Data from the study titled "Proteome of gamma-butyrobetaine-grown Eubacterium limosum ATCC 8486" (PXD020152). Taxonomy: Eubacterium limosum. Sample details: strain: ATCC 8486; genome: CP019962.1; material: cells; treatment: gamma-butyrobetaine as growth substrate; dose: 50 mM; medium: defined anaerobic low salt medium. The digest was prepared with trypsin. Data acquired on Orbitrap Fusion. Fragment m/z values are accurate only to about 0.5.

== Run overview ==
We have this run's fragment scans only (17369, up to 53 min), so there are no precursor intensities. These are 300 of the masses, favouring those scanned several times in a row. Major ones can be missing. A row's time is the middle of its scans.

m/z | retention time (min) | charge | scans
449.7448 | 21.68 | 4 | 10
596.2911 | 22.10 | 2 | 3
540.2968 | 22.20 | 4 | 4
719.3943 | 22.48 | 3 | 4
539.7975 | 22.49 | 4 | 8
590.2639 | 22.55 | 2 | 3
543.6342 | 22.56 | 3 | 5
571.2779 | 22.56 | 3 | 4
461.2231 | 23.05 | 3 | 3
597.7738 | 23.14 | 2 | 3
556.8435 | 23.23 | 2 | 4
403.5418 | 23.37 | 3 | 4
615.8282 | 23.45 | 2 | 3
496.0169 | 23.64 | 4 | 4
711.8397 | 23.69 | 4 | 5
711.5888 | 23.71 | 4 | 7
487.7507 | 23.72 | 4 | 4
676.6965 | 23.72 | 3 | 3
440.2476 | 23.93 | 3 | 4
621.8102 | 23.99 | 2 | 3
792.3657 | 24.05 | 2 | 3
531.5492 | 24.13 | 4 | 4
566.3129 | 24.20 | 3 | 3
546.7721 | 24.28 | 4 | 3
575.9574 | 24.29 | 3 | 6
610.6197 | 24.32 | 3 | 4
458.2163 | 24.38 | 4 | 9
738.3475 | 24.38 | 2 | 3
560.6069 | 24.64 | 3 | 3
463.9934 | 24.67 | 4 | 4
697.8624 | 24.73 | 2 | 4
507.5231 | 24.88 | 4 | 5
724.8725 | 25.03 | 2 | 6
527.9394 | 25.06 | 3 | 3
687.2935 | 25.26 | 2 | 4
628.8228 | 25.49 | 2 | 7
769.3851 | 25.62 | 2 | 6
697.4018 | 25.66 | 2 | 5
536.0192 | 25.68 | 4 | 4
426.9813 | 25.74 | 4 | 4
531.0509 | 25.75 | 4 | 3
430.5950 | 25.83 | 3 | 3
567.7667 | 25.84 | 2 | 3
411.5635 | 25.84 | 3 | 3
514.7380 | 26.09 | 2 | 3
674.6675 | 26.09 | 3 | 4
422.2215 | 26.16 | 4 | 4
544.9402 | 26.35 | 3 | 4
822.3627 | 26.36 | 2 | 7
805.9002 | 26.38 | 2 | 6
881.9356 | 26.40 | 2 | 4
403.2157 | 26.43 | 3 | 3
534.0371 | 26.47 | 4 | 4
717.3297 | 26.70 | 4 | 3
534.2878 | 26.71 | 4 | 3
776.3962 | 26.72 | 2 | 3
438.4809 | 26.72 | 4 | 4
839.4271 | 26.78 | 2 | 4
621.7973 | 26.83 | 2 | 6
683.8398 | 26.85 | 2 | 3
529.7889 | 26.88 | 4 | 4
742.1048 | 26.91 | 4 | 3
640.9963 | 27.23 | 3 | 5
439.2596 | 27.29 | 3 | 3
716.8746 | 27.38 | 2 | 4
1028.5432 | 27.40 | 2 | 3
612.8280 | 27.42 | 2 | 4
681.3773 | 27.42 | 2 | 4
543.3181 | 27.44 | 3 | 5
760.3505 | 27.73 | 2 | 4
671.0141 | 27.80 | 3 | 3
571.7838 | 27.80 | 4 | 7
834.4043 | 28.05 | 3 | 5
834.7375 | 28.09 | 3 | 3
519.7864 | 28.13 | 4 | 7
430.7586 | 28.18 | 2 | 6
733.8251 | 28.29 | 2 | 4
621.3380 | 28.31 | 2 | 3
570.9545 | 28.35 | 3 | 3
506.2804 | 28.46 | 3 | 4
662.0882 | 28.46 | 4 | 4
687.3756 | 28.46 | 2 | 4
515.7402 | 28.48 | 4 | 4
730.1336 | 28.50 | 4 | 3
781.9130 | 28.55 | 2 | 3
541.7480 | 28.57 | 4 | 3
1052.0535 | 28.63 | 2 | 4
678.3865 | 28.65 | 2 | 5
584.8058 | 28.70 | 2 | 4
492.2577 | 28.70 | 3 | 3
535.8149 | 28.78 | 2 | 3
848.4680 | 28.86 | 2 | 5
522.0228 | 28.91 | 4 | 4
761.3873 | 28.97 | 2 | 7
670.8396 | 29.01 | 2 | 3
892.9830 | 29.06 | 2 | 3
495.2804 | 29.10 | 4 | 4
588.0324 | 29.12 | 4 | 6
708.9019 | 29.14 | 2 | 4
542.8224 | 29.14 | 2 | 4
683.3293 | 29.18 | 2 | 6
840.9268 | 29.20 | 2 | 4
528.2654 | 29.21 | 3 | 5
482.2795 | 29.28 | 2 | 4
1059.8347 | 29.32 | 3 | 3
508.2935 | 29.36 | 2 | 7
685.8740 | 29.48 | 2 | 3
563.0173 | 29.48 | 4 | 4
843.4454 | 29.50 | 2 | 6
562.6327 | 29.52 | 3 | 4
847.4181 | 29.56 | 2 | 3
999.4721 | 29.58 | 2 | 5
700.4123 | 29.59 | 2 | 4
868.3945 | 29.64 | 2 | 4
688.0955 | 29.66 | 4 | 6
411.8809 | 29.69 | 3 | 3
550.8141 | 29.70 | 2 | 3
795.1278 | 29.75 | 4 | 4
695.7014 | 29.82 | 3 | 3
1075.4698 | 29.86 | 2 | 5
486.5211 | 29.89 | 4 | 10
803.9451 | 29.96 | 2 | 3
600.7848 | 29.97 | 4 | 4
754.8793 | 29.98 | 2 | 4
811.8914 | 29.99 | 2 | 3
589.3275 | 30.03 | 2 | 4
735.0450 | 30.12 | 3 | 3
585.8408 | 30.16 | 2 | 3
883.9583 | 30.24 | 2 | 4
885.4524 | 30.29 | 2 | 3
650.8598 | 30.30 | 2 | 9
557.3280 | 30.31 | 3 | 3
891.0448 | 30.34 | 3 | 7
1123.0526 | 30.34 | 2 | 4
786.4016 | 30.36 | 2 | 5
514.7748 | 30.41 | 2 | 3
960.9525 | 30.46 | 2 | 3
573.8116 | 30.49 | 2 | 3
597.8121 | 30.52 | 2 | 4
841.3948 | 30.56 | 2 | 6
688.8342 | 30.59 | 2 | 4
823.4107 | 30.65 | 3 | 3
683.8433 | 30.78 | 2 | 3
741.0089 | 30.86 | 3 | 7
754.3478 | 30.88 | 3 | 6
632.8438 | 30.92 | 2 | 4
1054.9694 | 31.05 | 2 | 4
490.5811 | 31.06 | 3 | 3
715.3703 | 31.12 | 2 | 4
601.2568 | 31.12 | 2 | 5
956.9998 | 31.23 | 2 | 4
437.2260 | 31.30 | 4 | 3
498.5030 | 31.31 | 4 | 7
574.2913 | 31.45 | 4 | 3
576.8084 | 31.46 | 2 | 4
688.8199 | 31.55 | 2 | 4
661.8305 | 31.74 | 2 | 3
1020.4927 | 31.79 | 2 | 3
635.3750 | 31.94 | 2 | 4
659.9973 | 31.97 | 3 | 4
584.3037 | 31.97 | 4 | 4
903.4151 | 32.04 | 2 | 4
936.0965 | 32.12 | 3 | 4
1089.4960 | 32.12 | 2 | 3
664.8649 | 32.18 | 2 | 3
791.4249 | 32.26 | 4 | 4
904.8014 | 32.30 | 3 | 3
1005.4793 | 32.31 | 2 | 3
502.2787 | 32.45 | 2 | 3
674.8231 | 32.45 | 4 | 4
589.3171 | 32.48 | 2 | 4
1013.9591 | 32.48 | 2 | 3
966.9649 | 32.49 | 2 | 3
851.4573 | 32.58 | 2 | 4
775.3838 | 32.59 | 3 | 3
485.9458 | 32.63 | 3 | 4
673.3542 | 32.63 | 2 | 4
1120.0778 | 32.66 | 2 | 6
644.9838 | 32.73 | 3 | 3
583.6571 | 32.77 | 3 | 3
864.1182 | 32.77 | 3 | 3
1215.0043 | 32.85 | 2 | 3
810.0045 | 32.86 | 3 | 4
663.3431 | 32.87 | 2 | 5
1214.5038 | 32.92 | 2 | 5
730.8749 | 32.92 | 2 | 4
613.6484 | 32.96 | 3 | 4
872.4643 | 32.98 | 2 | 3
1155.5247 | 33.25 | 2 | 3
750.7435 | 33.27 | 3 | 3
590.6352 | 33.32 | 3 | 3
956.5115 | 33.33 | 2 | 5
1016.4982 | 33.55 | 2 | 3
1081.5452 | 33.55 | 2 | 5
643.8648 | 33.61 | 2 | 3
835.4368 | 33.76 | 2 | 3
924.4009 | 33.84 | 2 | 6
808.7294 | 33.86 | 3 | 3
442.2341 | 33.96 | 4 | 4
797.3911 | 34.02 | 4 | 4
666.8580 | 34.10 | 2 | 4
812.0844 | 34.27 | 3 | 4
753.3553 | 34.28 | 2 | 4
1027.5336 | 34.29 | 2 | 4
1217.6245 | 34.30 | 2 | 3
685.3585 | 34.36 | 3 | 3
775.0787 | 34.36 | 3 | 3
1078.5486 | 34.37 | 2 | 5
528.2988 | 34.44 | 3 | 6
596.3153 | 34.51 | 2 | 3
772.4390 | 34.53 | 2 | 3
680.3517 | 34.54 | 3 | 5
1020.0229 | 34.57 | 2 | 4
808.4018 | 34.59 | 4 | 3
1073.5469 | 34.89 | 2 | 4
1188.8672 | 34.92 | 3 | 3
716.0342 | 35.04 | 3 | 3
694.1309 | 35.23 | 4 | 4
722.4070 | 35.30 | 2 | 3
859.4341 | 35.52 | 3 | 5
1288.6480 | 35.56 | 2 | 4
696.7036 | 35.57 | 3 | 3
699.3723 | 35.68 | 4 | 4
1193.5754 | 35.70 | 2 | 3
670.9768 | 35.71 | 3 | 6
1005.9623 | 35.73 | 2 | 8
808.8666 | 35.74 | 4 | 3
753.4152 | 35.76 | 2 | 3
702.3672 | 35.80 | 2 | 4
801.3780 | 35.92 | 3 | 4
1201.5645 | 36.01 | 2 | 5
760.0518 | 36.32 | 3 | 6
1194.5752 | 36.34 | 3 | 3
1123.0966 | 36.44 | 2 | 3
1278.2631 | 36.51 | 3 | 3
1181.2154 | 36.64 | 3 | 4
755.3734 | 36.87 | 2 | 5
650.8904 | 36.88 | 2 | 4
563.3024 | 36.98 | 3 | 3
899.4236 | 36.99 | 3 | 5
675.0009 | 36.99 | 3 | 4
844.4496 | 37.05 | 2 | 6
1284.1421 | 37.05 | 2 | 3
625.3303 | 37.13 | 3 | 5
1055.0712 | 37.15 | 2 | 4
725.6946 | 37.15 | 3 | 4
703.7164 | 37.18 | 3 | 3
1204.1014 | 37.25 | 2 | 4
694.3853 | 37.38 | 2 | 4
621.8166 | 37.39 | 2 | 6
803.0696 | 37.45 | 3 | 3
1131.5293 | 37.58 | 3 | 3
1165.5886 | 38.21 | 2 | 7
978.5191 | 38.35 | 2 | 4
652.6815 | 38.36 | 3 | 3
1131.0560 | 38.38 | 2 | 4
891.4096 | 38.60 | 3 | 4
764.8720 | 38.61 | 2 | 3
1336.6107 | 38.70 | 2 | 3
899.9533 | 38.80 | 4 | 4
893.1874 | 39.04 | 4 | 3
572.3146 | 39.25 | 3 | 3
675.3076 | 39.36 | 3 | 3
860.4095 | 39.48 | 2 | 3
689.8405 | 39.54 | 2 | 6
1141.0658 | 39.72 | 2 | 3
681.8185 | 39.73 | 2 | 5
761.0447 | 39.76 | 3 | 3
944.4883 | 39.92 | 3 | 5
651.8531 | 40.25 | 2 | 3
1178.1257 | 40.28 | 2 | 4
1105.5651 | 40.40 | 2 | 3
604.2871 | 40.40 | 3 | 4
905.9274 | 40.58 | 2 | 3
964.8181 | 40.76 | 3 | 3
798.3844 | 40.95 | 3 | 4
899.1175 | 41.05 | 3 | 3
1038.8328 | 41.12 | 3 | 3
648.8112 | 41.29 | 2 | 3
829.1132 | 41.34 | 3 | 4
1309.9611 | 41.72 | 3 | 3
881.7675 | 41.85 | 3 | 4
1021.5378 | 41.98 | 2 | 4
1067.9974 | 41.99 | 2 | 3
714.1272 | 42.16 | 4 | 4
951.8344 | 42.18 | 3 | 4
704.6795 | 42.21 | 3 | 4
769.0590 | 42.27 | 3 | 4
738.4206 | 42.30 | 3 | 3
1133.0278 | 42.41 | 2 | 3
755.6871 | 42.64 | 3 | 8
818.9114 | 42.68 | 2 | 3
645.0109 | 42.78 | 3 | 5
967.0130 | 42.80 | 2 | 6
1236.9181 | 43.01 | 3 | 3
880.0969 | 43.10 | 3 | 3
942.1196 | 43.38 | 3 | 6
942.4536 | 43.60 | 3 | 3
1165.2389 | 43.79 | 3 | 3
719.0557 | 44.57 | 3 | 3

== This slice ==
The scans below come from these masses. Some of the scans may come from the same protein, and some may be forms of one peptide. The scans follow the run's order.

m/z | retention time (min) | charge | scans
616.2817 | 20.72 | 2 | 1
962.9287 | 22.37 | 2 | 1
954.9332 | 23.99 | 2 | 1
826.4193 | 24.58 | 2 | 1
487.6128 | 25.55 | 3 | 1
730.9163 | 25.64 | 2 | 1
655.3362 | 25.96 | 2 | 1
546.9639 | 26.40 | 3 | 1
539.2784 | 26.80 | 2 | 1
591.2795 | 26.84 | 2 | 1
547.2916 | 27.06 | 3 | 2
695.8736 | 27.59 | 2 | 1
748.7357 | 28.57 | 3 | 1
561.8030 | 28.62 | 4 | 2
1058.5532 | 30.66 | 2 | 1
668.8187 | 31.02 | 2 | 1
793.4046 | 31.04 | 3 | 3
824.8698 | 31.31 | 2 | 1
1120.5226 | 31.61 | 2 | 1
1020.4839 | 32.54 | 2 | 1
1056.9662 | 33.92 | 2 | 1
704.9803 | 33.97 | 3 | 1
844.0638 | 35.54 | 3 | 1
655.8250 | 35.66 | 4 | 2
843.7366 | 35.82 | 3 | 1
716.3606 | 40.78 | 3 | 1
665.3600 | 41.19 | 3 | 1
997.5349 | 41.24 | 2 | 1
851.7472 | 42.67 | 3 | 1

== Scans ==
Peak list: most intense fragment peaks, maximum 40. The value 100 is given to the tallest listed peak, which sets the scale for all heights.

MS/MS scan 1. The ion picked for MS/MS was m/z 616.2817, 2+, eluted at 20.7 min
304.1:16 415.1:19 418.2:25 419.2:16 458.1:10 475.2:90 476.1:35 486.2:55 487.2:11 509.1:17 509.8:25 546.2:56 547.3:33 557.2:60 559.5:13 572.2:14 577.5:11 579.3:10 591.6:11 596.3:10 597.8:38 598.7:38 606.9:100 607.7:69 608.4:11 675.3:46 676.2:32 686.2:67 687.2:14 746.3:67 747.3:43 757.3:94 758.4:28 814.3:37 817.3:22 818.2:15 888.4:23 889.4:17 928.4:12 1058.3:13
Fragment ions:
304.1  y2 +ER
418.2  y3 +N
475.2  y4 +G
546.2  y5 +A
675.3  y6 +E
746.3  y7 +A
817.3  y8 +A
888.4  y9 +A
509.1  y10(2+) +E
415.1  b4
486.2  b5 +A
557.2  b6 +A
686.2  b7 +E
757.3  b8 +A
814.3  b9 +G
928.4  b10 +N
458.1  a5 or y4-NH3
606.9  precursor-H2O(2+)
476.1  y4 isotope
487.2  b5 isotope
687.2  b7 isotope
747.3  y7 isotope
758.4  b8 isotope
818.2  y8 isotope
889.4  y9 isotope
Best match: DVEAAAEAGNER
ID confidence: 99%
Alternatives: n/a
Source protein: Acetate kinase (ackA, A0AAC9QVB0)

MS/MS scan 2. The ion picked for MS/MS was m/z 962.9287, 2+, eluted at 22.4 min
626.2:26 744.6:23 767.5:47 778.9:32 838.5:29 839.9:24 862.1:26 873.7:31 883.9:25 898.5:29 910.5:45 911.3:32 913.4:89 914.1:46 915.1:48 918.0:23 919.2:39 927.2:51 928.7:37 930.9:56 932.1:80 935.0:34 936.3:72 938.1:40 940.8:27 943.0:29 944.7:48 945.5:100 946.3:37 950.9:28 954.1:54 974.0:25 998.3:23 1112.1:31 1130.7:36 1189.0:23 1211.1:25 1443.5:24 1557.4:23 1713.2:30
Fragment ions:
1112.1  y10
778.9  y15(2+)
927.2  y8 or b10
998.3  y9 or b11
954.1  precursor-H2O(2+)
Best match: AVVVN[Deamidated]SGNANAC[Carbamidomethyl]TGETGM[Oxidation]R
ID confidence: 25%
Alternatives: AVVVNSGN[Deamidated]ANAC[Carbamidomethyl]TGETGM[Oxidation]R, probability 25%
Source protein: Arginine biosynthesis bifunctional protein ArgJ (argJ, A0AAC9W4S9), if the peptide is right

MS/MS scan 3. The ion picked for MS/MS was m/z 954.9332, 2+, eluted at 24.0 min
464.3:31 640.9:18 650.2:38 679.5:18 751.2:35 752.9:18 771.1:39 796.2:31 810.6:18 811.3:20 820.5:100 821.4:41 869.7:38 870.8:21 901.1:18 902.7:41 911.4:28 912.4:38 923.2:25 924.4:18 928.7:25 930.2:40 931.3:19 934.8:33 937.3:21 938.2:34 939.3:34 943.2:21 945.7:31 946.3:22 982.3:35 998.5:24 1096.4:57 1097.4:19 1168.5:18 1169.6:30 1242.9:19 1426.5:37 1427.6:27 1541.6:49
Fragment ions:
464.3  y4
650.2  y6 +GE
751.2  y7 +T
911.4  y8 +C[Carbamidomethyl]
982.3  y9 +A
1168.5  y11 +AN[Deamidated]
1426.5  y14 +SGN
771.1  y15(2+) +N
820.5  y16(2+) +V
869.7  y17(2+) +V
998.5  b11
811.3  y16-H2O(2+)
945.7  precursor-H2O(2+)
Best match: AVVVNSGNAN[Deamidated]AC[Carbamidomethyl]TGETGMR
ID confidence: 70%
Alternatives: AVVVNSGN[Deamidated]ANAC[Carbamidomethyl]TGETGMR, probability 15%
Source protein: Arginine biosynthesis bifunctional protein ArgJ (argJ, A0AAC9W4S9)

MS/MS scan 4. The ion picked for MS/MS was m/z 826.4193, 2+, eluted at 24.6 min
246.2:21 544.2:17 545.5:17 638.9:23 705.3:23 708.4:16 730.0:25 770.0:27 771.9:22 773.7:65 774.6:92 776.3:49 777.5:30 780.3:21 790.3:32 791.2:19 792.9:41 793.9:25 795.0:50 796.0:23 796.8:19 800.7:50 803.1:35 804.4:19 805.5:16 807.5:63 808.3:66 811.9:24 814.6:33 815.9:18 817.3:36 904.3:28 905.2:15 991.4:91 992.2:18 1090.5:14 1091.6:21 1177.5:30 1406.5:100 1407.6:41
Fragment ions:
246.2  y2 +AR
705.3  y6
776.3  y7 +A
904.3  y9 +GA
991.4  y10 +S
1090.5  y11 +V
1177.5  y12 +S
638.9  y13(2+) +V
1406.5  b14
544.2  b5-H2O
817.3  precursor-H2O(2+)
777.5  y7 isotope
905.2  y9 isotope
1407.6  b14 isotope
Best match: FVEVSVSGAATDKDAR
ID confidence: 99%
Alternatives: n/a
Source protein: Arginine biosynthesis bifunctional protein ArgJ (argJ, A0AAC9W4S9)

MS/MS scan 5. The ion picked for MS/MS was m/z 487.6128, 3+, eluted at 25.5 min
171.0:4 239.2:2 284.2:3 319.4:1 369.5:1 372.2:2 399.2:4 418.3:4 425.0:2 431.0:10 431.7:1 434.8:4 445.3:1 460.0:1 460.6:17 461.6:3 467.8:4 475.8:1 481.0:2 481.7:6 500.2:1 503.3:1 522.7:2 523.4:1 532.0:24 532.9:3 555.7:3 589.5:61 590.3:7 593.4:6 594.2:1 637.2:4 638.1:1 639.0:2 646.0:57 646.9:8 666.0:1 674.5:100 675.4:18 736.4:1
Fragment ions:
372.2  y4
736.4  y7 +VHQ
418.3  y8(2+) +V
467.8  y9(2+) +V
532.0  y11(2+) +GA
589.5  y12(2+) +D
646.0  y13(2+) +I
431.0  y13(3+)
674.5  y14(2+) +G
171.0  b2 +IG
284.2  b3 +I
399.2  b4 +D
Best match: IGIDGAVVVHQPAGK
ID confidence: 99%
Alternatives: n/a
Source protein: Acetate kinase (ackA, A0AAC9QVB0)

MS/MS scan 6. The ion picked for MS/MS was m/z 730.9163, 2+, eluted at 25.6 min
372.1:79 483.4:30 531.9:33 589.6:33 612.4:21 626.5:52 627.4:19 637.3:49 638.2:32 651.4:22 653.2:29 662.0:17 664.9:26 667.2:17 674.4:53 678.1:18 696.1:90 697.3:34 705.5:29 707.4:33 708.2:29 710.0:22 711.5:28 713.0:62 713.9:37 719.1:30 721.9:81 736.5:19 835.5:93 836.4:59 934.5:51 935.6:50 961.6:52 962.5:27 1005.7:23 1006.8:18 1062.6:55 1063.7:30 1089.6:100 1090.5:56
Same neutral mass as scan 5, in a different charge state and at about the same time. Recurring here: scan 5's y4, y7, y11(2+), y12(2+) and y14(2+).
Fragment ions:
372.1  y4
637.3  y6 +HQ
736.5  y7 +V
835.5  y8 +V
934.5  y9 +V
1005.7  y10 +A
1062.6  y11 +G
531.9  y11(2+)
589.6  y12(2+) +D
674.4  y14(2+) +GI
961.6  b10
1089.6  b11 +Q
707.4  b8-H2O
721.9  precursor-H2O(2+)
836.4  y8 isotope
962.5  b10 isotope
1006.8  y10 isotope
1063.7  y11 isotope
1090.5  b11 isotope
Best match: IGIDGAVVVHQPAGK
ID confidence: 99%
Alternatives: n/a
Source protein: Acetate kinase (ackA, A0AAC9QVB0)

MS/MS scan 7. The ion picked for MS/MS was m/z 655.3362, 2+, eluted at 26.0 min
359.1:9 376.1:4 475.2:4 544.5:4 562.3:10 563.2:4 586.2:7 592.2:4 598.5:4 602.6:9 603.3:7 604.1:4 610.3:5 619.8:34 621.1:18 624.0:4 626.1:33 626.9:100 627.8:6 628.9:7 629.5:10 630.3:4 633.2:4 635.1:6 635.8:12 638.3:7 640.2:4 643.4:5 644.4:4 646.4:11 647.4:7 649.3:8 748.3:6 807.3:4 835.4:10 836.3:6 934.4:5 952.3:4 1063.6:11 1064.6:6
Fragment ions:
649.3  y7
835.4  y9 +SV
934.4  y10 +V
1063.6  y11 +E
376.1  b3 +FVE
475.2  b4 +V
643.4  b6-H2O
562.3  b5 or y6
646.4  precursor-H2O(2+)
836.3  y9 isotope
1064.6  y11 isotope
Best match: FVEVSVSGAATDK
ID confidence: 90%
Alternatives: n/a
Source protein: Arginine biosynthesis bifunctional protein ArgJ (argJ, A0AAC9W4S9)

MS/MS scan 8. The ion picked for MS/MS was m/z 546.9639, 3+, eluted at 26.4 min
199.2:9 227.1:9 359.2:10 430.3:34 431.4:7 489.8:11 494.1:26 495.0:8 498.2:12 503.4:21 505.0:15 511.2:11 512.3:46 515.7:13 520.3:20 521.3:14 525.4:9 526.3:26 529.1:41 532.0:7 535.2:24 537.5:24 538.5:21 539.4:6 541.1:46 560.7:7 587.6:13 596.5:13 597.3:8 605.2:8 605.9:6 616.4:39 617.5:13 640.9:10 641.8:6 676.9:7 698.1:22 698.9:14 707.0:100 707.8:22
Fragment ions:
359.2  y3 +AIR
430.3  y4 +A
529.1  y5 +V
616.4  y6 +S
707.0  y14(2+)
227.1  b2 +LI
512.3  b10(2+)
605.2  b12(2+) +SV
640.9  b13(2+) +A
511.2  y5-H2O
596.5  b12-H2O(2+)
199.2  a2
503.4  b10-H2O(2+) or y15-H2O(3+)
541.1  precursor-H2O(3+)
431.4  y4 isotope
617.5  y6 isotope
Best match: LISC[Carbamidomethyl]HLGNGASVAAIR
ID confidence: 90%
Alternatives: n/a
Source protein: Acetate kinase (ackA, A0AAC9QVB0)

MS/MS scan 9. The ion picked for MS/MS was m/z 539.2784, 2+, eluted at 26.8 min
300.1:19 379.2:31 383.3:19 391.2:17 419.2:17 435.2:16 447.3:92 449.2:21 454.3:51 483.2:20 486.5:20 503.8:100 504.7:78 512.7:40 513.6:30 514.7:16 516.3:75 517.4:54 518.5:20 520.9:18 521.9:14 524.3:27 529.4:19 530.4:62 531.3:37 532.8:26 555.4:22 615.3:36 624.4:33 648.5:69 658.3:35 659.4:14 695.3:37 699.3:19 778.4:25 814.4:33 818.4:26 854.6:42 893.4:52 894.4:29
Fragment ions:
379.2  y3 +FGR
516.3  y4 +H
615.3  y5 +V
778.4  y6 +Y
893.4  y7 +D
447.3  y7(2+)
503.8  y8(2+) +I
300.1  b3 +AID
699.3  b6 +YVH
435.2  a4
818.4  a7
530.4  precursor-H2O(2+)
894.4  y7 isotope
Best match: AIDYVHFGR
ID confidence: 99%
Alternatives: n/a
Source protein: Ribose-phosphate pyrophosphokinase (prs, A0AAC9QT26)

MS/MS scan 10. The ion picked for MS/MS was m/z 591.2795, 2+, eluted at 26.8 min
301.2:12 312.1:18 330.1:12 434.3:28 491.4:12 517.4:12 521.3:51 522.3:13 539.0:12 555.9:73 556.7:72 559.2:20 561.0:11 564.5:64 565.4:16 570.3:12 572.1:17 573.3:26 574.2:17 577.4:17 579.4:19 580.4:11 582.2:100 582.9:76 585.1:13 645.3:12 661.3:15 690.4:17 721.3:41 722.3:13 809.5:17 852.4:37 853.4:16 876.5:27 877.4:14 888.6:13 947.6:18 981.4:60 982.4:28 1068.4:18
Fragment ions:
434.3  y3 +WTK
521.3  y4 +S
721.3  y6 +EA
852.4  y7 +M
981.4  y8 +E
491.4  y8(2+)
1068.4  y9 +S
330.1  b3 +LSE
661.3  b6 +MEA
312.1  b3-H2O
582.2  precursor-H2O(2+)
522.3  y4 isotope
722.3  y6 isotope
853.4  y7 isotope
982.4  y8 isotope
Best match: LSEMEASWTK
ID confidence: 99%
Alternatives: n/a
Source protein: DUF6376 family protein (B2M23_13075, A0AAC9QUV8)

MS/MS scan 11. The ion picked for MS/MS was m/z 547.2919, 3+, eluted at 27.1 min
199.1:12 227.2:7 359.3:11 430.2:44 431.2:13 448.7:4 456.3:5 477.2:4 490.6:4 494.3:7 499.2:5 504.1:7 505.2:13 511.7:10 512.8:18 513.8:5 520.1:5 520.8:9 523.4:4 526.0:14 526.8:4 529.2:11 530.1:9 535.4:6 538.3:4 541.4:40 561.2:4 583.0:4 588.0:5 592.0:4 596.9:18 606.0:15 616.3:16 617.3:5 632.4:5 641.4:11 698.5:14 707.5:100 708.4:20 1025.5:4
Against scan 8, the neutral mass is about 0.98 Da heavier. Shared peaks include that scan's b2, y3, y4, y5 and y6.
Fragment ions:
359.3  y3 +AIR
430.2  y4 +A
529.2  y5 +V
616.3  y6 +S
707.5  y14(2+)
227.2  b2 +LI
448.7  b8(2+)
477.2  b9(2+) +G
512.8  b10(2+) +A
606.0  b12(2+) +SV
641.4  b13(2+) +A
698.5  y14-H2O(2+)
456.3  b4-H2O
596.9  b12-H2O(2+)
632.4  b13-H2O(2+)
199.1  a2
541.4  precursor-H2O(3+)
431.2  y4 isotope
617.3  y6 isotope
Best match: LISC[Carbamidomethyl]HLGN[Deamidated]GASVAAIR
ID confidence: 80%
Alternatives: n/a
Source protein: Acetate kinase (ackA, A0AAC9QVB0), if the peptide is right

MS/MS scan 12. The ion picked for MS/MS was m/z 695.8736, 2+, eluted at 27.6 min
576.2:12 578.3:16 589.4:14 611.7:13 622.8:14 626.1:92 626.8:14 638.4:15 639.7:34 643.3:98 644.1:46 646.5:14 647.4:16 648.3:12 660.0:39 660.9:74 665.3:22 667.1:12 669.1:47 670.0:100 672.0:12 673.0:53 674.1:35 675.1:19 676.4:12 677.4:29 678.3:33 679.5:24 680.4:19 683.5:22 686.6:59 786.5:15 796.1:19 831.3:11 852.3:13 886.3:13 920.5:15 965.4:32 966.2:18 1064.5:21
Fragment ions:
578.3  y6
852.3  y8 +NC[Carbamidomethyl]
965.4  y9 +I
1064.5  y10 +V
589.4  y11(2+) +L
686.6  precursor-H2O(2+)
966.2  y9 isotope
Best match: NVLVINC[Carbamidomethyl]GSSSLK
ID confidence: 90%
Alternatives: n/a
Source protein: Acetate kinase (ackA, A0AAC9QVB0)

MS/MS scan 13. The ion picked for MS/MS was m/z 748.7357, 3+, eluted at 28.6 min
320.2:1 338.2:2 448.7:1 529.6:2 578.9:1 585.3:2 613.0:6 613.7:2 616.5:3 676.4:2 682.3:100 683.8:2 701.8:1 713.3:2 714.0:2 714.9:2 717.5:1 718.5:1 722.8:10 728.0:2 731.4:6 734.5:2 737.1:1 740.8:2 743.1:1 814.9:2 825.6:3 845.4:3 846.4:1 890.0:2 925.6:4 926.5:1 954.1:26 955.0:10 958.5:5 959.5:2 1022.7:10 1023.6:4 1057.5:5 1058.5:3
Fragment ions:
616.5  y5
731.4  y6 +D
845.4  y7 +N
958.5  y8 +I
1057.5  y9 +V
825.6  y15(2+)
890.0  y16(2+) +E
925.6  y17(2+) +A
954.1  y18(2+) +G
1022.7  y19(2+) +H
682.3  y19(3+)
338.2  b3 +TVH
585.3  b12-H2O(2+)
846.4  y7 isotope
959.5  y8 isotope
1058.5  y9 isotope
Best match: TVHGAETFASSVVINDEVIKK
ID confidence: 99%
Alternatives: n/a
Source protein: Acetate kinase (ackA, A0AAC9QVB0)

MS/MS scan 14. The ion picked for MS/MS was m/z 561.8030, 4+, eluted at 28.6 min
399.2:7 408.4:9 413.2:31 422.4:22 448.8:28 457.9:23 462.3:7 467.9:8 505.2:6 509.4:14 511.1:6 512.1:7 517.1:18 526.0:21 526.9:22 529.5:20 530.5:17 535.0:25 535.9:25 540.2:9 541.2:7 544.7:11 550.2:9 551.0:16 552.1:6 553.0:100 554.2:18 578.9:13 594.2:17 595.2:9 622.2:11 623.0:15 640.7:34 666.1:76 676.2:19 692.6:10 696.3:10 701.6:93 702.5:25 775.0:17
Fragment ions:
529.5  y9(2+)
578.9  y10(2+) +V
666.1  y12(2+) +SS
701.6  y13(2+) +A
775.0  y14(2+) +F
696.3  b7
422.4  b8(2+) +F
457.9  b9(2+) +A
Best match: TVHGAETFASSVVINDEVIKK
ID confidence: 90%
Alternatives: n/a
Source protein: Acetate kinase (ackA, A0AAC9QVB0)

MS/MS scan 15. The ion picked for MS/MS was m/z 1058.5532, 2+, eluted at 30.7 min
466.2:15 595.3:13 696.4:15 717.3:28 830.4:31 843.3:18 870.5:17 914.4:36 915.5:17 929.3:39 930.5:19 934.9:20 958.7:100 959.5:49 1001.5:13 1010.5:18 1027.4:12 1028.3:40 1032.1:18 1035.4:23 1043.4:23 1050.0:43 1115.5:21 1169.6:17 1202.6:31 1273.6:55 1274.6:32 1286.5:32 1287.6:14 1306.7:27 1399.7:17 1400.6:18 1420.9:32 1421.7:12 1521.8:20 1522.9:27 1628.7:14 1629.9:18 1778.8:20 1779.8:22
Against scan 13, this peptide measures about 128.09 Da lighter. Shifted by that mass, divided by the ion's charge: that scan's y7 to 717.3 (y6 here), y8 to 830.4 (y7 here), y9 to 929.3 (y8 here), y19(2+) to 958.7 (y18(2+) here).
Fragment ions:
717.3  y6
830.4  y7 +I
929.3  y8 +V
1115.5  y10 +SV
1202.6  y11 +S
1273.6  y12 +A
1420.9  y13 +F
1521.8  y14 +T
1778.8  y17 +GAE
958.7  y18(2+) +H
466.2  b5
595.3  b6 +E
696.4  b7 +T
843.3  b8 +F
914.4  b9 +A
1001.5  b10 +S
1286.5  b13 +SVV
1399.7  b14 +I
1628.7  b16 +ND
1010.5  y9-H2O
1169.6  b12-H2O
915.5  b9 isotope
930.5  y8 isotope
1274.6  y12 isotope
1287.6  b13 isotope
1400.6  b14 isotope
1421.7  y13 isotope
1779.8  y17 isotope
Best match: TVHGAETFASSVVINDEVIK
ID confidence: 99%
Alternatives: n/a
Source protein: Acetate kinase (ackA, A0AAC9QVB0)

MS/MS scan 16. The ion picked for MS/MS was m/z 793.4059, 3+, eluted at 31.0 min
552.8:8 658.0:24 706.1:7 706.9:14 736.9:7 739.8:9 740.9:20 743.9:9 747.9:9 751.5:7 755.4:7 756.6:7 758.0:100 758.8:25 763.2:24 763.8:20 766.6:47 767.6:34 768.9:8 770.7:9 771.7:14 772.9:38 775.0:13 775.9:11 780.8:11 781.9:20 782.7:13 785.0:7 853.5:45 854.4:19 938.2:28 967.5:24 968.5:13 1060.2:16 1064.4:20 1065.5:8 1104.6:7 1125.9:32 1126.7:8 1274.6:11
Fragment ions:
756.6  y7
853.5  y8 +P
967.5  y9 +N
1104.6  y10 +H
552.8  y10(2+)
658.0  y12(2+) +PL
938.2  y17(2+)
1060.2  y19(2+) +ED
1125.9  y20(2+) +M
751.5  b6
1064.4  b9 +ELA
1274.6  b11 +PL
706.1  b12(2+) +H
763.2  b13(2+) +N
854.4  y8 isotope
968.5  y9 isotope
1065.5  b9 isotope
Best match: KMEDC[Carbamidomethyl]SELAPLHNPANLIGIR
ID confidence: 90%
Alternatives: n/a
Source protein: Acetate kinase (ackA, A0AAC9QVB0)

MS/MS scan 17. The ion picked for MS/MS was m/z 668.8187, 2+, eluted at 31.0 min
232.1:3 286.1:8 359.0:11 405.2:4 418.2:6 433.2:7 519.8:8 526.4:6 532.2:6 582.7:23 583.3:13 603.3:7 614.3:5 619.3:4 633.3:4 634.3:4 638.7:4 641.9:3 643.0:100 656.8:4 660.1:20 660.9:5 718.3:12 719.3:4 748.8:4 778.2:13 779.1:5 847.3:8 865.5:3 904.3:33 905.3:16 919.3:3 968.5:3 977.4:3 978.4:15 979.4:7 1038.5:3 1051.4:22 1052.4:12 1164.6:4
Fragment ions:
232.1  y2 +GR
418.2  y3 +W
532.2  y4 +N
603.3  y5 +A
718.3  y6 +D
847.3  y7 +E
904.3  y8 +G
1051.4  y9 +F
526.4  y9(2+)
1164.6  y10 +L
582.7  y10(2+)
286.1  b3 +TAL
433.2  b4 +F
619.3  b6 +GE
919.3  b9 +DAN
405.2  a4
660.1  precursor-H2O(2+)
719.3  y6 isotope
905.3  y8 isotope
1052.4  y9 isotope
Best match: TALFGEDANWGR
ID confidence: 99%
Alternatives: n/a
Source protein: Arginine biosynthesis bifunctional protein ArgJ (argJ, A0AAC9W4S9)

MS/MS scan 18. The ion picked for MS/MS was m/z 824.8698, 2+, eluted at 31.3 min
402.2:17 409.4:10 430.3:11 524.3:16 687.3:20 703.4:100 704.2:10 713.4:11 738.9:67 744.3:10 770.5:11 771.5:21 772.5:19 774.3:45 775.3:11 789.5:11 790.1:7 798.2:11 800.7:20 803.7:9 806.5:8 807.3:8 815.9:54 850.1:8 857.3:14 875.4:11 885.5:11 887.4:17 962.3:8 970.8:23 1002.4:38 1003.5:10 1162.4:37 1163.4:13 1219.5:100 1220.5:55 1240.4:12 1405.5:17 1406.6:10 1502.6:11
Fragment ions:
524.3  y4
687.3  y5 +Y
774.3  y6 +S
887.4  y7 +L
1002.4  y8 +D
1162.4  y9 +C[Carbamidomethyl]
1219.5  y10 +G
1405.5  y11 +W
703.4  y11(2+)
738.9  y12(2+) +A
789.5  y13(2+) +T
430.3  b4
875.4  b8
962.3  b9 +S
1240.4  b11 +YD
1502.6  b13 +YV
744.3  b7-H2O
857.3  b8-H2O
402.2  a4
815.9  precursor-H2O(2+)
775.3  y6 isotope
1003.5  y8 isotope
1163.4  y9 isotope
1220.5  y10 isotope
1406.6  y11 isotope
Best match: ATAWGC[Carbamidomethyl]DLSYDYVK
ID confidence: 99%
Alternatives: n/a
Source protein: Arginine biosynthesis bifunctional protein ArgJ (argJ, A0AAC9W4S9)

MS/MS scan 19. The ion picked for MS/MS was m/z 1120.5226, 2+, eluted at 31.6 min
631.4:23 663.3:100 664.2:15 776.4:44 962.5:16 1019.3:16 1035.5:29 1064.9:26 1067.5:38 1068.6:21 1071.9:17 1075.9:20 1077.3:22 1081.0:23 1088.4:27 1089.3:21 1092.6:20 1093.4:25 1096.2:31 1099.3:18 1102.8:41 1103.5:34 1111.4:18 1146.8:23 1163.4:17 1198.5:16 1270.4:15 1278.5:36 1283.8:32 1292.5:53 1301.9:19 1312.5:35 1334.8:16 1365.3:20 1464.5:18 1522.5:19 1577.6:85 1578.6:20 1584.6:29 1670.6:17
Fragment ions:
663.3  y6
776.4  y7 +I
962.5  y8 +W
1292.5  y11 +SQD
1584.6  y13 +YE
1035.5  b9
1163.4  b10 +Q
1278.5  b11 +D
1464.5  b12 +W
1577.6  b13 +I
1111.4  precursor-H2O(2+)
664.2  y6 isotope
1578.6  b13 isotope
Best match: LLNEADYESQDWIN[Deamidated]SVQSK
ID confidence: 50%
Alternatives: LLNEADYESQDWINSVQ[Deamidated]SK, probability 30%
Source protein: DUF6376 family protein (B2M23_13075, A0AAC9QUV8), if the peptide is right

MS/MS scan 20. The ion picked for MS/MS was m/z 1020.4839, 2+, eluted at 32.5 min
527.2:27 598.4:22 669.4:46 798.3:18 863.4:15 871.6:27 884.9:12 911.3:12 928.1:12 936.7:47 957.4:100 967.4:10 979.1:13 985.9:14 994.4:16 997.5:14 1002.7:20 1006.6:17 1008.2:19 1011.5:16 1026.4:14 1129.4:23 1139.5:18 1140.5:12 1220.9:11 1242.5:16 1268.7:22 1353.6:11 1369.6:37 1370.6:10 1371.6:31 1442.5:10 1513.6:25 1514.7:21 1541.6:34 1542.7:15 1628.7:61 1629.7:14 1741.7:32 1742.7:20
Fragment ions:
527.2  y4
598.4  y5 +A
669.4  y6 +A
798.3  y7 +E
911.3  y8 +L
1026.4  y9 +D
1139.5  y10 +L
1268.7  y11 +E
1369.6  y12 +T
1541.6  y14 +GD
1628.7  y15 +S
1741.7  y16 +L
871.6  y16(2+)
928.1  y17(2+) +I
1129.4  b11
1242.5  b12 +L
1371.6  b13 +E
1513.6  b15 +AA
997.5  b10-NH3
1353.6  b13-H2O
1011.5  precursor-H2O(2+)
1140.5  y10 isotope
1370.6  y12 isotope
1514.7  b15 isotope
1542.7  y14 isotope
1629.7  y15 isotope
1742.7  y16 isotope
Best match: NAILSGDTELDLEAAGC[Carbamidomethyl]YK
ID confidence: 99%
Alternatives: n/a
Source protein: Peptidoglycan binding domain-containing protein (PTZ04_13995, A0ABT5UU49)

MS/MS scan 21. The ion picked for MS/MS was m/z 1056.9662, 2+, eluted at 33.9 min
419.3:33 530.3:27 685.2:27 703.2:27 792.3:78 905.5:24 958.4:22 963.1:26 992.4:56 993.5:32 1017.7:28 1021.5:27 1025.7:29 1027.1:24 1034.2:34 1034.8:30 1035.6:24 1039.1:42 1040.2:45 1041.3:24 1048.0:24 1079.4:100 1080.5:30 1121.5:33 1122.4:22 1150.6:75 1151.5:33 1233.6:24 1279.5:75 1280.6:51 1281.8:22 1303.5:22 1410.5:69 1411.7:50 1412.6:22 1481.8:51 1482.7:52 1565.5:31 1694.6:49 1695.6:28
Fragment ions:
419.3  y4
792.3  y7 +MLE
905.5  y8 +L
992.4  y9 +S
1079.4  y10 +S
1150.6  y11 +A
1279.5  y12 +E
1410.5  y13 +M
1481.8  y14 +A
1021.5  y20(2+)
703.2  b8
963.1  b10 +ME
1034.2  b11 +A
1121.5  b12 +S
1565.5  b16
1694.6  b17 +E
530.3  y5-H2O
685.2  b8-H2O
1303.5  b14-H2O
1048.0  precursor-H2O(2+)
993.5  y9 isotope
1080.5  y10 isotope
1122.4  b12 isotope
1151.5  y11 isotope
1280.6  y12 isotope
1482.7  y14 isotope
1695.6  b17 isotope
Best match: AGEADGMAMEASSLMLEGSQK
ID confidence: 99%
Alternatives: n/a
Source protein: DUF6376 family protein (B2M23_13075, A0AAC9QUV8)

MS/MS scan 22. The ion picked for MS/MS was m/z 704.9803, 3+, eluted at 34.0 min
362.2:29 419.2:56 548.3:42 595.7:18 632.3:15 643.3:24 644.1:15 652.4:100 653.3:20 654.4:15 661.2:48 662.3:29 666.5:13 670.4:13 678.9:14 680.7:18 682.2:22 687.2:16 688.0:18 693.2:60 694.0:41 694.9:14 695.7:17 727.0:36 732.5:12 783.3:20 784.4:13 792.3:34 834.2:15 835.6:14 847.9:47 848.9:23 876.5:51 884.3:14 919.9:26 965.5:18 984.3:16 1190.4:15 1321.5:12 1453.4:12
Fragment ions:
362.2  y3 +SQK
419.2  y4 +G
548.3  y5 +E
792.3  y7 +ML
835.6  y16(2+)
632.3  b7
834.2  b9 +AM
1321.5  b14
727.0  b15(2+) +M
783.3  b16(2+) +L
847.9  b17(2+) +E
876.5  b18(2+) +G
643.3  y6-H2O
732.5  y14-H2O(2+)
1190.4  b13-H2O
595.7  b13-H2O(2+)
652.4  b14-H2O(2+)
661.2  y6 or b14(2+)
Best match: AGEADGMAMEASSLMLEGSQK
ID confidence: 90%
Alternatives: n/a
Source protein: DUF6376 family protein (B2M23_13075, A0AAC9QUV8)

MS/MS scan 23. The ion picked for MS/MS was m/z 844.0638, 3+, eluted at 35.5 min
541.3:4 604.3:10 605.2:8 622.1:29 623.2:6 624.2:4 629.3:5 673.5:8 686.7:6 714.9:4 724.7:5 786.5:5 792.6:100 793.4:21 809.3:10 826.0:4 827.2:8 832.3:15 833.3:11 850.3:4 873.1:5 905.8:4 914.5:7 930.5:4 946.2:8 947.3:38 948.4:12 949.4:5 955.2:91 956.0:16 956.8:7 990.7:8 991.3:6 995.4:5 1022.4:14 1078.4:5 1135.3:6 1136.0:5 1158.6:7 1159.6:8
Fragment ions:
673.5  y6
786.5  y7 +L
914.5  y9 +AG
1158.6  y11 +DE
629.3  y12(2+) +V
792.6  y15(2+) +PN[Deamidated]N
955.2  y18(2+) +PID
990.7  y19(2+) +A
622.1  b5
832.3  b7 +PI
947.3  b8 +D
1159.6  b10 +PN[Deamidated]
809.3  b14(2+)
873.1  b16(2+) +AG
1022.4  b19(2+) +LNA
541.3  y5-H2O
604.3  b5-H2O
623.2  b5 isotope
948.4  b8 isotope
Best match: EC[Carbamidomethyl]FNAPIDPN[Deamidated]NVDEAGLNALIDK
ID confidence: 55%
Alternatives: EC[Carbamidomethyl]FNAPIDPNN[Deamidated]VDEAGLNALIDK, probability 30%
Source protein: DUF6376 family protein (B2M23_13075, A0AAC9QUV8)

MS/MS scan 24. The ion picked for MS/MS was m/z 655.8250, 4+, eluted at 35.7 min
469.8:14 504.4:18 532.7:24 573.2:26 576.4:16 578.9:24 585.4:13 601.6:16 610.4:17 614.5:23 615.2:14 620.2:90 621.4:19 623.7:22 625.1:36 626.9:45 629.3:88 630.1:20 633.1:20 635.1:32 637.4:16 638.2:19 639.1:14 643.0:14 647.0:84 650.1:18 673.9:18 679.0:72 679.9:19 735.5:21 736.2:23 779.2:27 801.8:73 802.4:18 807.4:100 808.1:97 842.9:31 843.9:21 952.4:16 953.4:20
Fragment ions:
578.9  y10(2+)
614.5  y11(2+) +A
679.0  y12(2+) +E
735.5  y13(2+) +I
779.2  y14(2+) +S
807.4  y15(2+) +G
842.9  y16(2+) +A
504.4  b9(2+)
576.4  b11(2+) +GS
633.1  b12(2+) +I
953.4  b18(2+)
Best match: AEEKSEDM[Oxidation]AGSIEAVVDKLEGQLR
ID confidence: 90%
Alternatives: n/a
Source protein: Ribosome hibernation promoting factor (hpf, A0A0U3FI06)

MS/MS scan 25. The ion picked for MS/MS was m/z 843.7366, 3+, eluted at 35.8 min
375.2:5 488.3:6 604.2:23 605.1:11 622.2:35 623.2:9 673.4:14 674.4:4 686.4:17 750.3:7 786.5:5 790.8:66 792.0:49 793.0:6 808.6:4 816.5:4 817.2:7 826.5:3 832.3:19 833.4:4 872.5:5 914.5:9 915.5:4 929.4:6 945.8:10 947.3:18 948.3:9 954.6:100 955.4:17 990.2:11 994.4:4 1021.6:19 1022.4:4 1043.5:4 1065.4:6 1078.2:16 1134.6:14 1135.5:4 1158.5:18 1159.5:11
Fragment ions:
375.2  y3 +IDK
488.3  y4 +L
673.4  y6 +NA
786.5  y7 +L
914.5  y9 +AG
1043.5  y10 +E
792.0  y15(2+)
954.6  y18(2+) +PID
990.2  y19(2+) +A
622.2  b5
832.3  b7 +PI
947.3  b8 +D
872.5  b16(2+)
1021.6  b19(2+) +LNA
1078.2  b20(2+) +L
1134.6  b21(2+) +I
826.5  y8-NH3
604.2  b5-H2O
686.4  y13(2+) or b12(2+)
1158.5  b10 or y11
623.2  b5 isotope
674.4  y6 isotope
833.4  b7 isotope
915.5  y9 isotope
948.3  b8 isotope
Best match: EC[Carbamidomethyl]FNAPIDPNNVDEAGLNALIDK
ID confidence: 99%
Alternatives: n/a
Source protein: DUF6376 family protein (B2M23_13075, A0AAC9QUV8)

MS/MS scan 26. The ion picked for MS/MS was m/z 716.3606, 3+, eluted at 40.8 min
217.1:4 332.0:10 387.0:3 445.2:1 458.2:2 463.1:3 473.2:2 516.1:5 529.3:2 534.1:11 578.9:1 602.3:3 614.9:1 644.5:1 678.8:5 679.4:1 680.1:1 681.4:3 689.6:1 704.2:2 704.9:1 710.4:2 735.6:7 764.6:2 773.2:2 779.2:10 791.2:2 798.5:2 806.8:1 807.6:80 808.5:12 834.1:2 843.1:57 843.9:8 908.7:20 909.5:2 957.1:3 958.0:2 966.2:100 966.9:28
Relative to scan 24, the neutral mass is about 473.21 Da lighter. The peaks in common include scan 24's y12(2+), y13(2+), y14(2+), y15(2+) and y16(2+).
Fragment ions:
602.3  y5
529.3  y9(2+)
678.8  y12(2+) +EAV
735.6  y13(2+) +I
779.2  y14(2+) +S
807.6  y15(2+) +G
843.1  y16(2+) +A
908.7  y17(2+) +M
966.2  y18(2+) +D
217.1  b2 +SE
332.0  b3 +D
463.1  b4 +M
534.1  b5 +A
798.5  y15-H2O(2+)
834.1  y16-H2O(2+)
957.1  y18-H2O(2+)
516.1  b5-H2O
710.4  precursor-H2O(3+)
Best match: SEDMAGSIEAVVDKLEGQLR
ID confidence: 99%
Alternatives: n/a
Source protein: Ribosome hibernation promoting factor (hpf, A0A0U3FI06)

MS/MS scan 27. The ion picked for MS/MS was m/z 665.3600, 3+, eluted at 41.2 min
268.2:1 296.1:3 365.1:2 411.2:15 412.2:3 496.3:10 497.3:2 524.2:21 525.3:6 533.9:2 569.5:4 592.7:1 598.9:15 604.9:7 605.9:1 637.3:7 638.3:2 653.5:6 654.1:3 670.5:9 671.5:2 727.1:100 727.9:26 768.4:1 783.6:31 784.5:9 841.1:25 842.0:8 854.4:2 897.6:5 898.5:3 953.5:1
Fragment ions:
854.4  y8
953.5  y9 +V
569.5  y11(2+) +AL
604.9  y12(2+) +A
670.5  y13(2+) +M
727.1  y14(2+) +I
783.6  y15(2+) +I
841.1  y16(2+) +D
897.6  y17(2+) +L
598.9  y17(3+)
296.1  b3-H2O
411.2  b4-H2O
524.2  b5-H2O
637.3  b6-H2O
412.2  b4-H2O isotope
525.3  b5-H2O isotope
638.3  b6-H2O isotope
Best match: EALDIIMAALVDADHGVIK
ID confidence: 99%
Alternatives: n/a
Source protein: Acetate kinase (ackA, A0AAC9QVB0)

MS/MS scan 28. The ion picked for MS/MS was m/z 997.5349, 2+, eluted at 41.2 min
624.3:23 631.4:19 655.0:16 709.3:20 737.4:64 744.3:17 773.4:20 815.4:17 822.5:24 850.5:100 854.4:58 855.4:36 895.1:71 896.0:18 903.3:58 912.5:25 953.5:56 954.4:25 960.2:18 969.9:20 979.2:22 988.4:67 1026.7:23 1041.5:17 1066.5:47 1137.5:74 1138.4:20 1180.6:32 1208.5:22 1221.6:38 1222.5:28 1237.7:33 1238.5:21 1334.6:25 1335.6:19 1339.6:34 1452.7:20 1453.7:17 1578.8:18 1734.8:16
Fragment ions:
854.4  y8
953.5  y9 +V
1066.5  y10 +L
1137.5  y11 +A
1208.5  y12 +A
1339.6  y13 +M
1452.7  y14 +I
1041.5  b10
1578.8  b15
1734.8  b17 +GV
1237.7  b12-H2O
988.4  precursor-H2O(2+)
855.4  y8 isotope
954.4  y9 isotope
1138.4  y11 isotope
1453.7  y14 isotope
Best match: EALDIIMAALVDADHGVIK
ID confidence: 99%
Alternatives: n/a
Source protein: Acetate kinase (ackA, A0AAC9QVB0)

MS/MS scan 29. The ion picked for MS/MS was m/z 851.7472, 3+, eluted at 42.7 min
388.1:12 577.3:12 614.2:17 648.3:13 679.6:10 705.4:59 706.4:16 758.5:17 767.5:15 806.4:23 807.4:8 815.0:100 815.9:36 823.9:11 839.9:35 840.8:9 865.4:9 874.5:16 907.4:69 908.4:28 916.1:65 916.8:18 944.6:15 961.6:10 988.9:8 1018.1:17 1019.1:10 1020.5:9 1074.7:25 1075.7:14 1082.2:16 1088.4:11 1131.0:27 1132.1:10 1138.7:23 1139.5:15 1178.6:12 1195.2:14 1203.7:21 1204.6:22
Fragment ions:
577.3  y5
648.3  y6 +A
705.4  y7 +G
806.4  y8 +T
907.4  y9 +T
1020.5  y10 +I
1178.6  y12 +GT
388.1  b3 +NC[Carbamidomethyl]I
614.2  b5 +LI
1088.4  b9
767.5  b14(2+)
823.9  b15(2+) +I
874.5  b16(2+) +T
988.9  b19(2+) +TGA
1082.2  b21(2+) +DA
1138.7  b22(2+) +L
961.6  y19-H2O(2+)
1018.1  y20-H2O(2+)
1074.7  y21-H2O(2+)
1131.0  y22-H2O(2+)
758.5  b14-H2O(2+)
815.0  b15-H2O(2+)
865.4  b16-H2O(2+)
916.1  b17-H2O(2+)
944.6  b18-H2O(2+)
1195.2  b23-H2O(2+)
706.4  y7 isotope
807.4  y8 isotope
908.4  y9 isotope
Best match: NC[Carbamidomethyl]ILIDDMIDTAGTITTGADALMK
ID confidence: 90%
Alternatives: n/a
Source protein: Ribose-phosphate pyrophosphokinase (prs, A0AAC9QT26)

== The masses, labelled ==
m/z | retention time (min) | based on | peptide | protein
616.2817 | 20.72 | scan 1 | DVEAAAEAGNER | ackA
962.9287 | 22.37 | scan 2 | AVVVN[Deamidated]SGNANAC[Carbamidomethyl]TGETGM[Oxidation]R (only a guess) | argJ, if the peptide is right
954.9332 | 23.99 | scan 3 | AVVVNSGNAN[Deamidated]AC[Carbamidomethyl]TGETGMR (site uncertain) | argJ
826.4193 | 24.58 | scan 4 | FVEVSVSGAATDKDAR | argJ
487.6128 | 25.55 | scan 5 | IGIDGAVVVHQPAGK | ackA
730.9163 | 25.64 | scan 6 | IGIDGAVVVHQPAGK | ackA
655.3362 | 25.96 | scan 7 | FVEVSVSGAATDK | argJ
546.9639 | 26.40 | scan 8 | LISC[Carbamidomethyl]HLGNGASVAAIR | ackA
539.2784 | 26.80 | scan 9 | AIDYVHFGR | prs
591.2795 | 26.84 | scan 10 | LSEMEASWTK | DUF6376 family protein (A0AAC9QUV8)
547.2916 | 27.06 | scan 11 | LISC[Carbamidomethyl]HLGN[Deamidated]GASVAAIR (uncertain) | ackA, if the peptide is right
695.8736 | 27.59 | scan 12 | NVLVINC[Carbamidomethyl]GSSSLK | ackA
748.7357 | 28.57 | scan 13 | TVHGAETFASSVVINDEVIKK | ackA
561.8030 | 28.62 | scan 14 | TVHGAETFASSVVINDEVIKK | ackA
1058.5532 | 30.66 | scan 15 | TVHGAETFASSVVINDEVIK | ackA
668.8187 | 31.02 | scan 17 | TALFGEDANWGR | argJ
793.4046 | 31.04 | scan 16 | KMEDC[Carbamidomethyl]SELAPLHNPANLIGIR | ackA
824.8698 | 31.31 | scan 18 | ATAWGC[Carbamidomethyl]DLSYDYVK | argJ
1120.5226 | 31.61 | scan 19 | LLNEADYESQDWIN[Deamidated]SVQSK (uncertain) | DUF6376 family protein (A0AAC9QUV8), if the peptide is right
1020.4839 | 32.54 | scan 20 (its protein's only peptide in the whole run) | NAILSGDTELDLEAAGC[Carbamidomethyl]YK | Peptidoglycan binding domain-containing protein (A0ABT5UU49) (rests on one peptide)
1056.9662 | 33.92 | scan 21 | AGEADGMAMEASSLMLEGSQK | DUF6376 family protein (A0AAC9QUV8)
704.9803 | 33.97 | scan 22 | AGEADGMAMEASSLMLEGSQK | DUF6376 family protein (A0AAC9QUV8)
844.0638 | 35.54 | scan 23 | EC[Carbamidomethyl]FNAPIDPN[Deamidated]NVDEAGLNALIDK (site uncertain) | DUF6376 family protein (A0AAC9QUV8)
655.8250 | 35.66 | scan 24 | AEEKSEDM[Oxidation]AGSIEAVVDKLEGQLR | hpf
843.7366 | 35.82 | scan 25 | EC[Carbamidomethyl]FNAPIDPNNVDEAGLNALIDK | DUF6376 family protein (A0AAC9QUV8)
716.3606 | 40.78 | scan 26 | SEDMAGSIEAVVDKLEGQLR | hpf
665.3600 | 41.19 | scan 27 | EALDIIMAALVDADHGVIK | ackA
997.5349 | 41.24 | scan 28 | EALDIIMAALVDADHGVIK | ackA
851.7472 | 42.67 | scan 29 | NC[Carbamidomethyl]ILIDDMIDTAGTITTGADALMK | prs

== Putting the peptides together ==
- Scans 1, 5, 6, 8, 12, 13, 14, 15, 16, 27 and 28: 8 peptides of Acetate kinase (ackA, A0AAC9QVB0). These scans cover residues 2-14, 34-48, 62-80, 92-132, 204-219 and 285-296 of its 396 residues. Scan 11 may belong here too.
- Scans 3, 4, 7, 17 and 18: 5 peptides of Arginine biosynthesis bifunctional protein ArgJ (argJ, A0AAC9W4S9). These scans cover residues 71-89, 284-299, 313-324 and 390-403 of its 410 residues. Scan 2 may belong here too.
- Scans 9 and 29: 2 peptides of Ribose-phosphate pyrophosphokinase (prs, A0AAC9QT26). These scans cover residues 217-240 and 300-308 of its 319 residues.
- Scans 10, 21, 22, 23 and 25: 3 peptides of DUF6376 family protein (B2M23_13075, A0AAC9QUV8). These scans cover residues 72-81 and 114-157 of its 164 residues. Scan 19 may belong here too.
- Scans 24 and 26: 2 peptides of Ribosome hibernation promoting factor (hpf, A0A0U3FI06). These scans cover residues 63-86 of its 177 residues.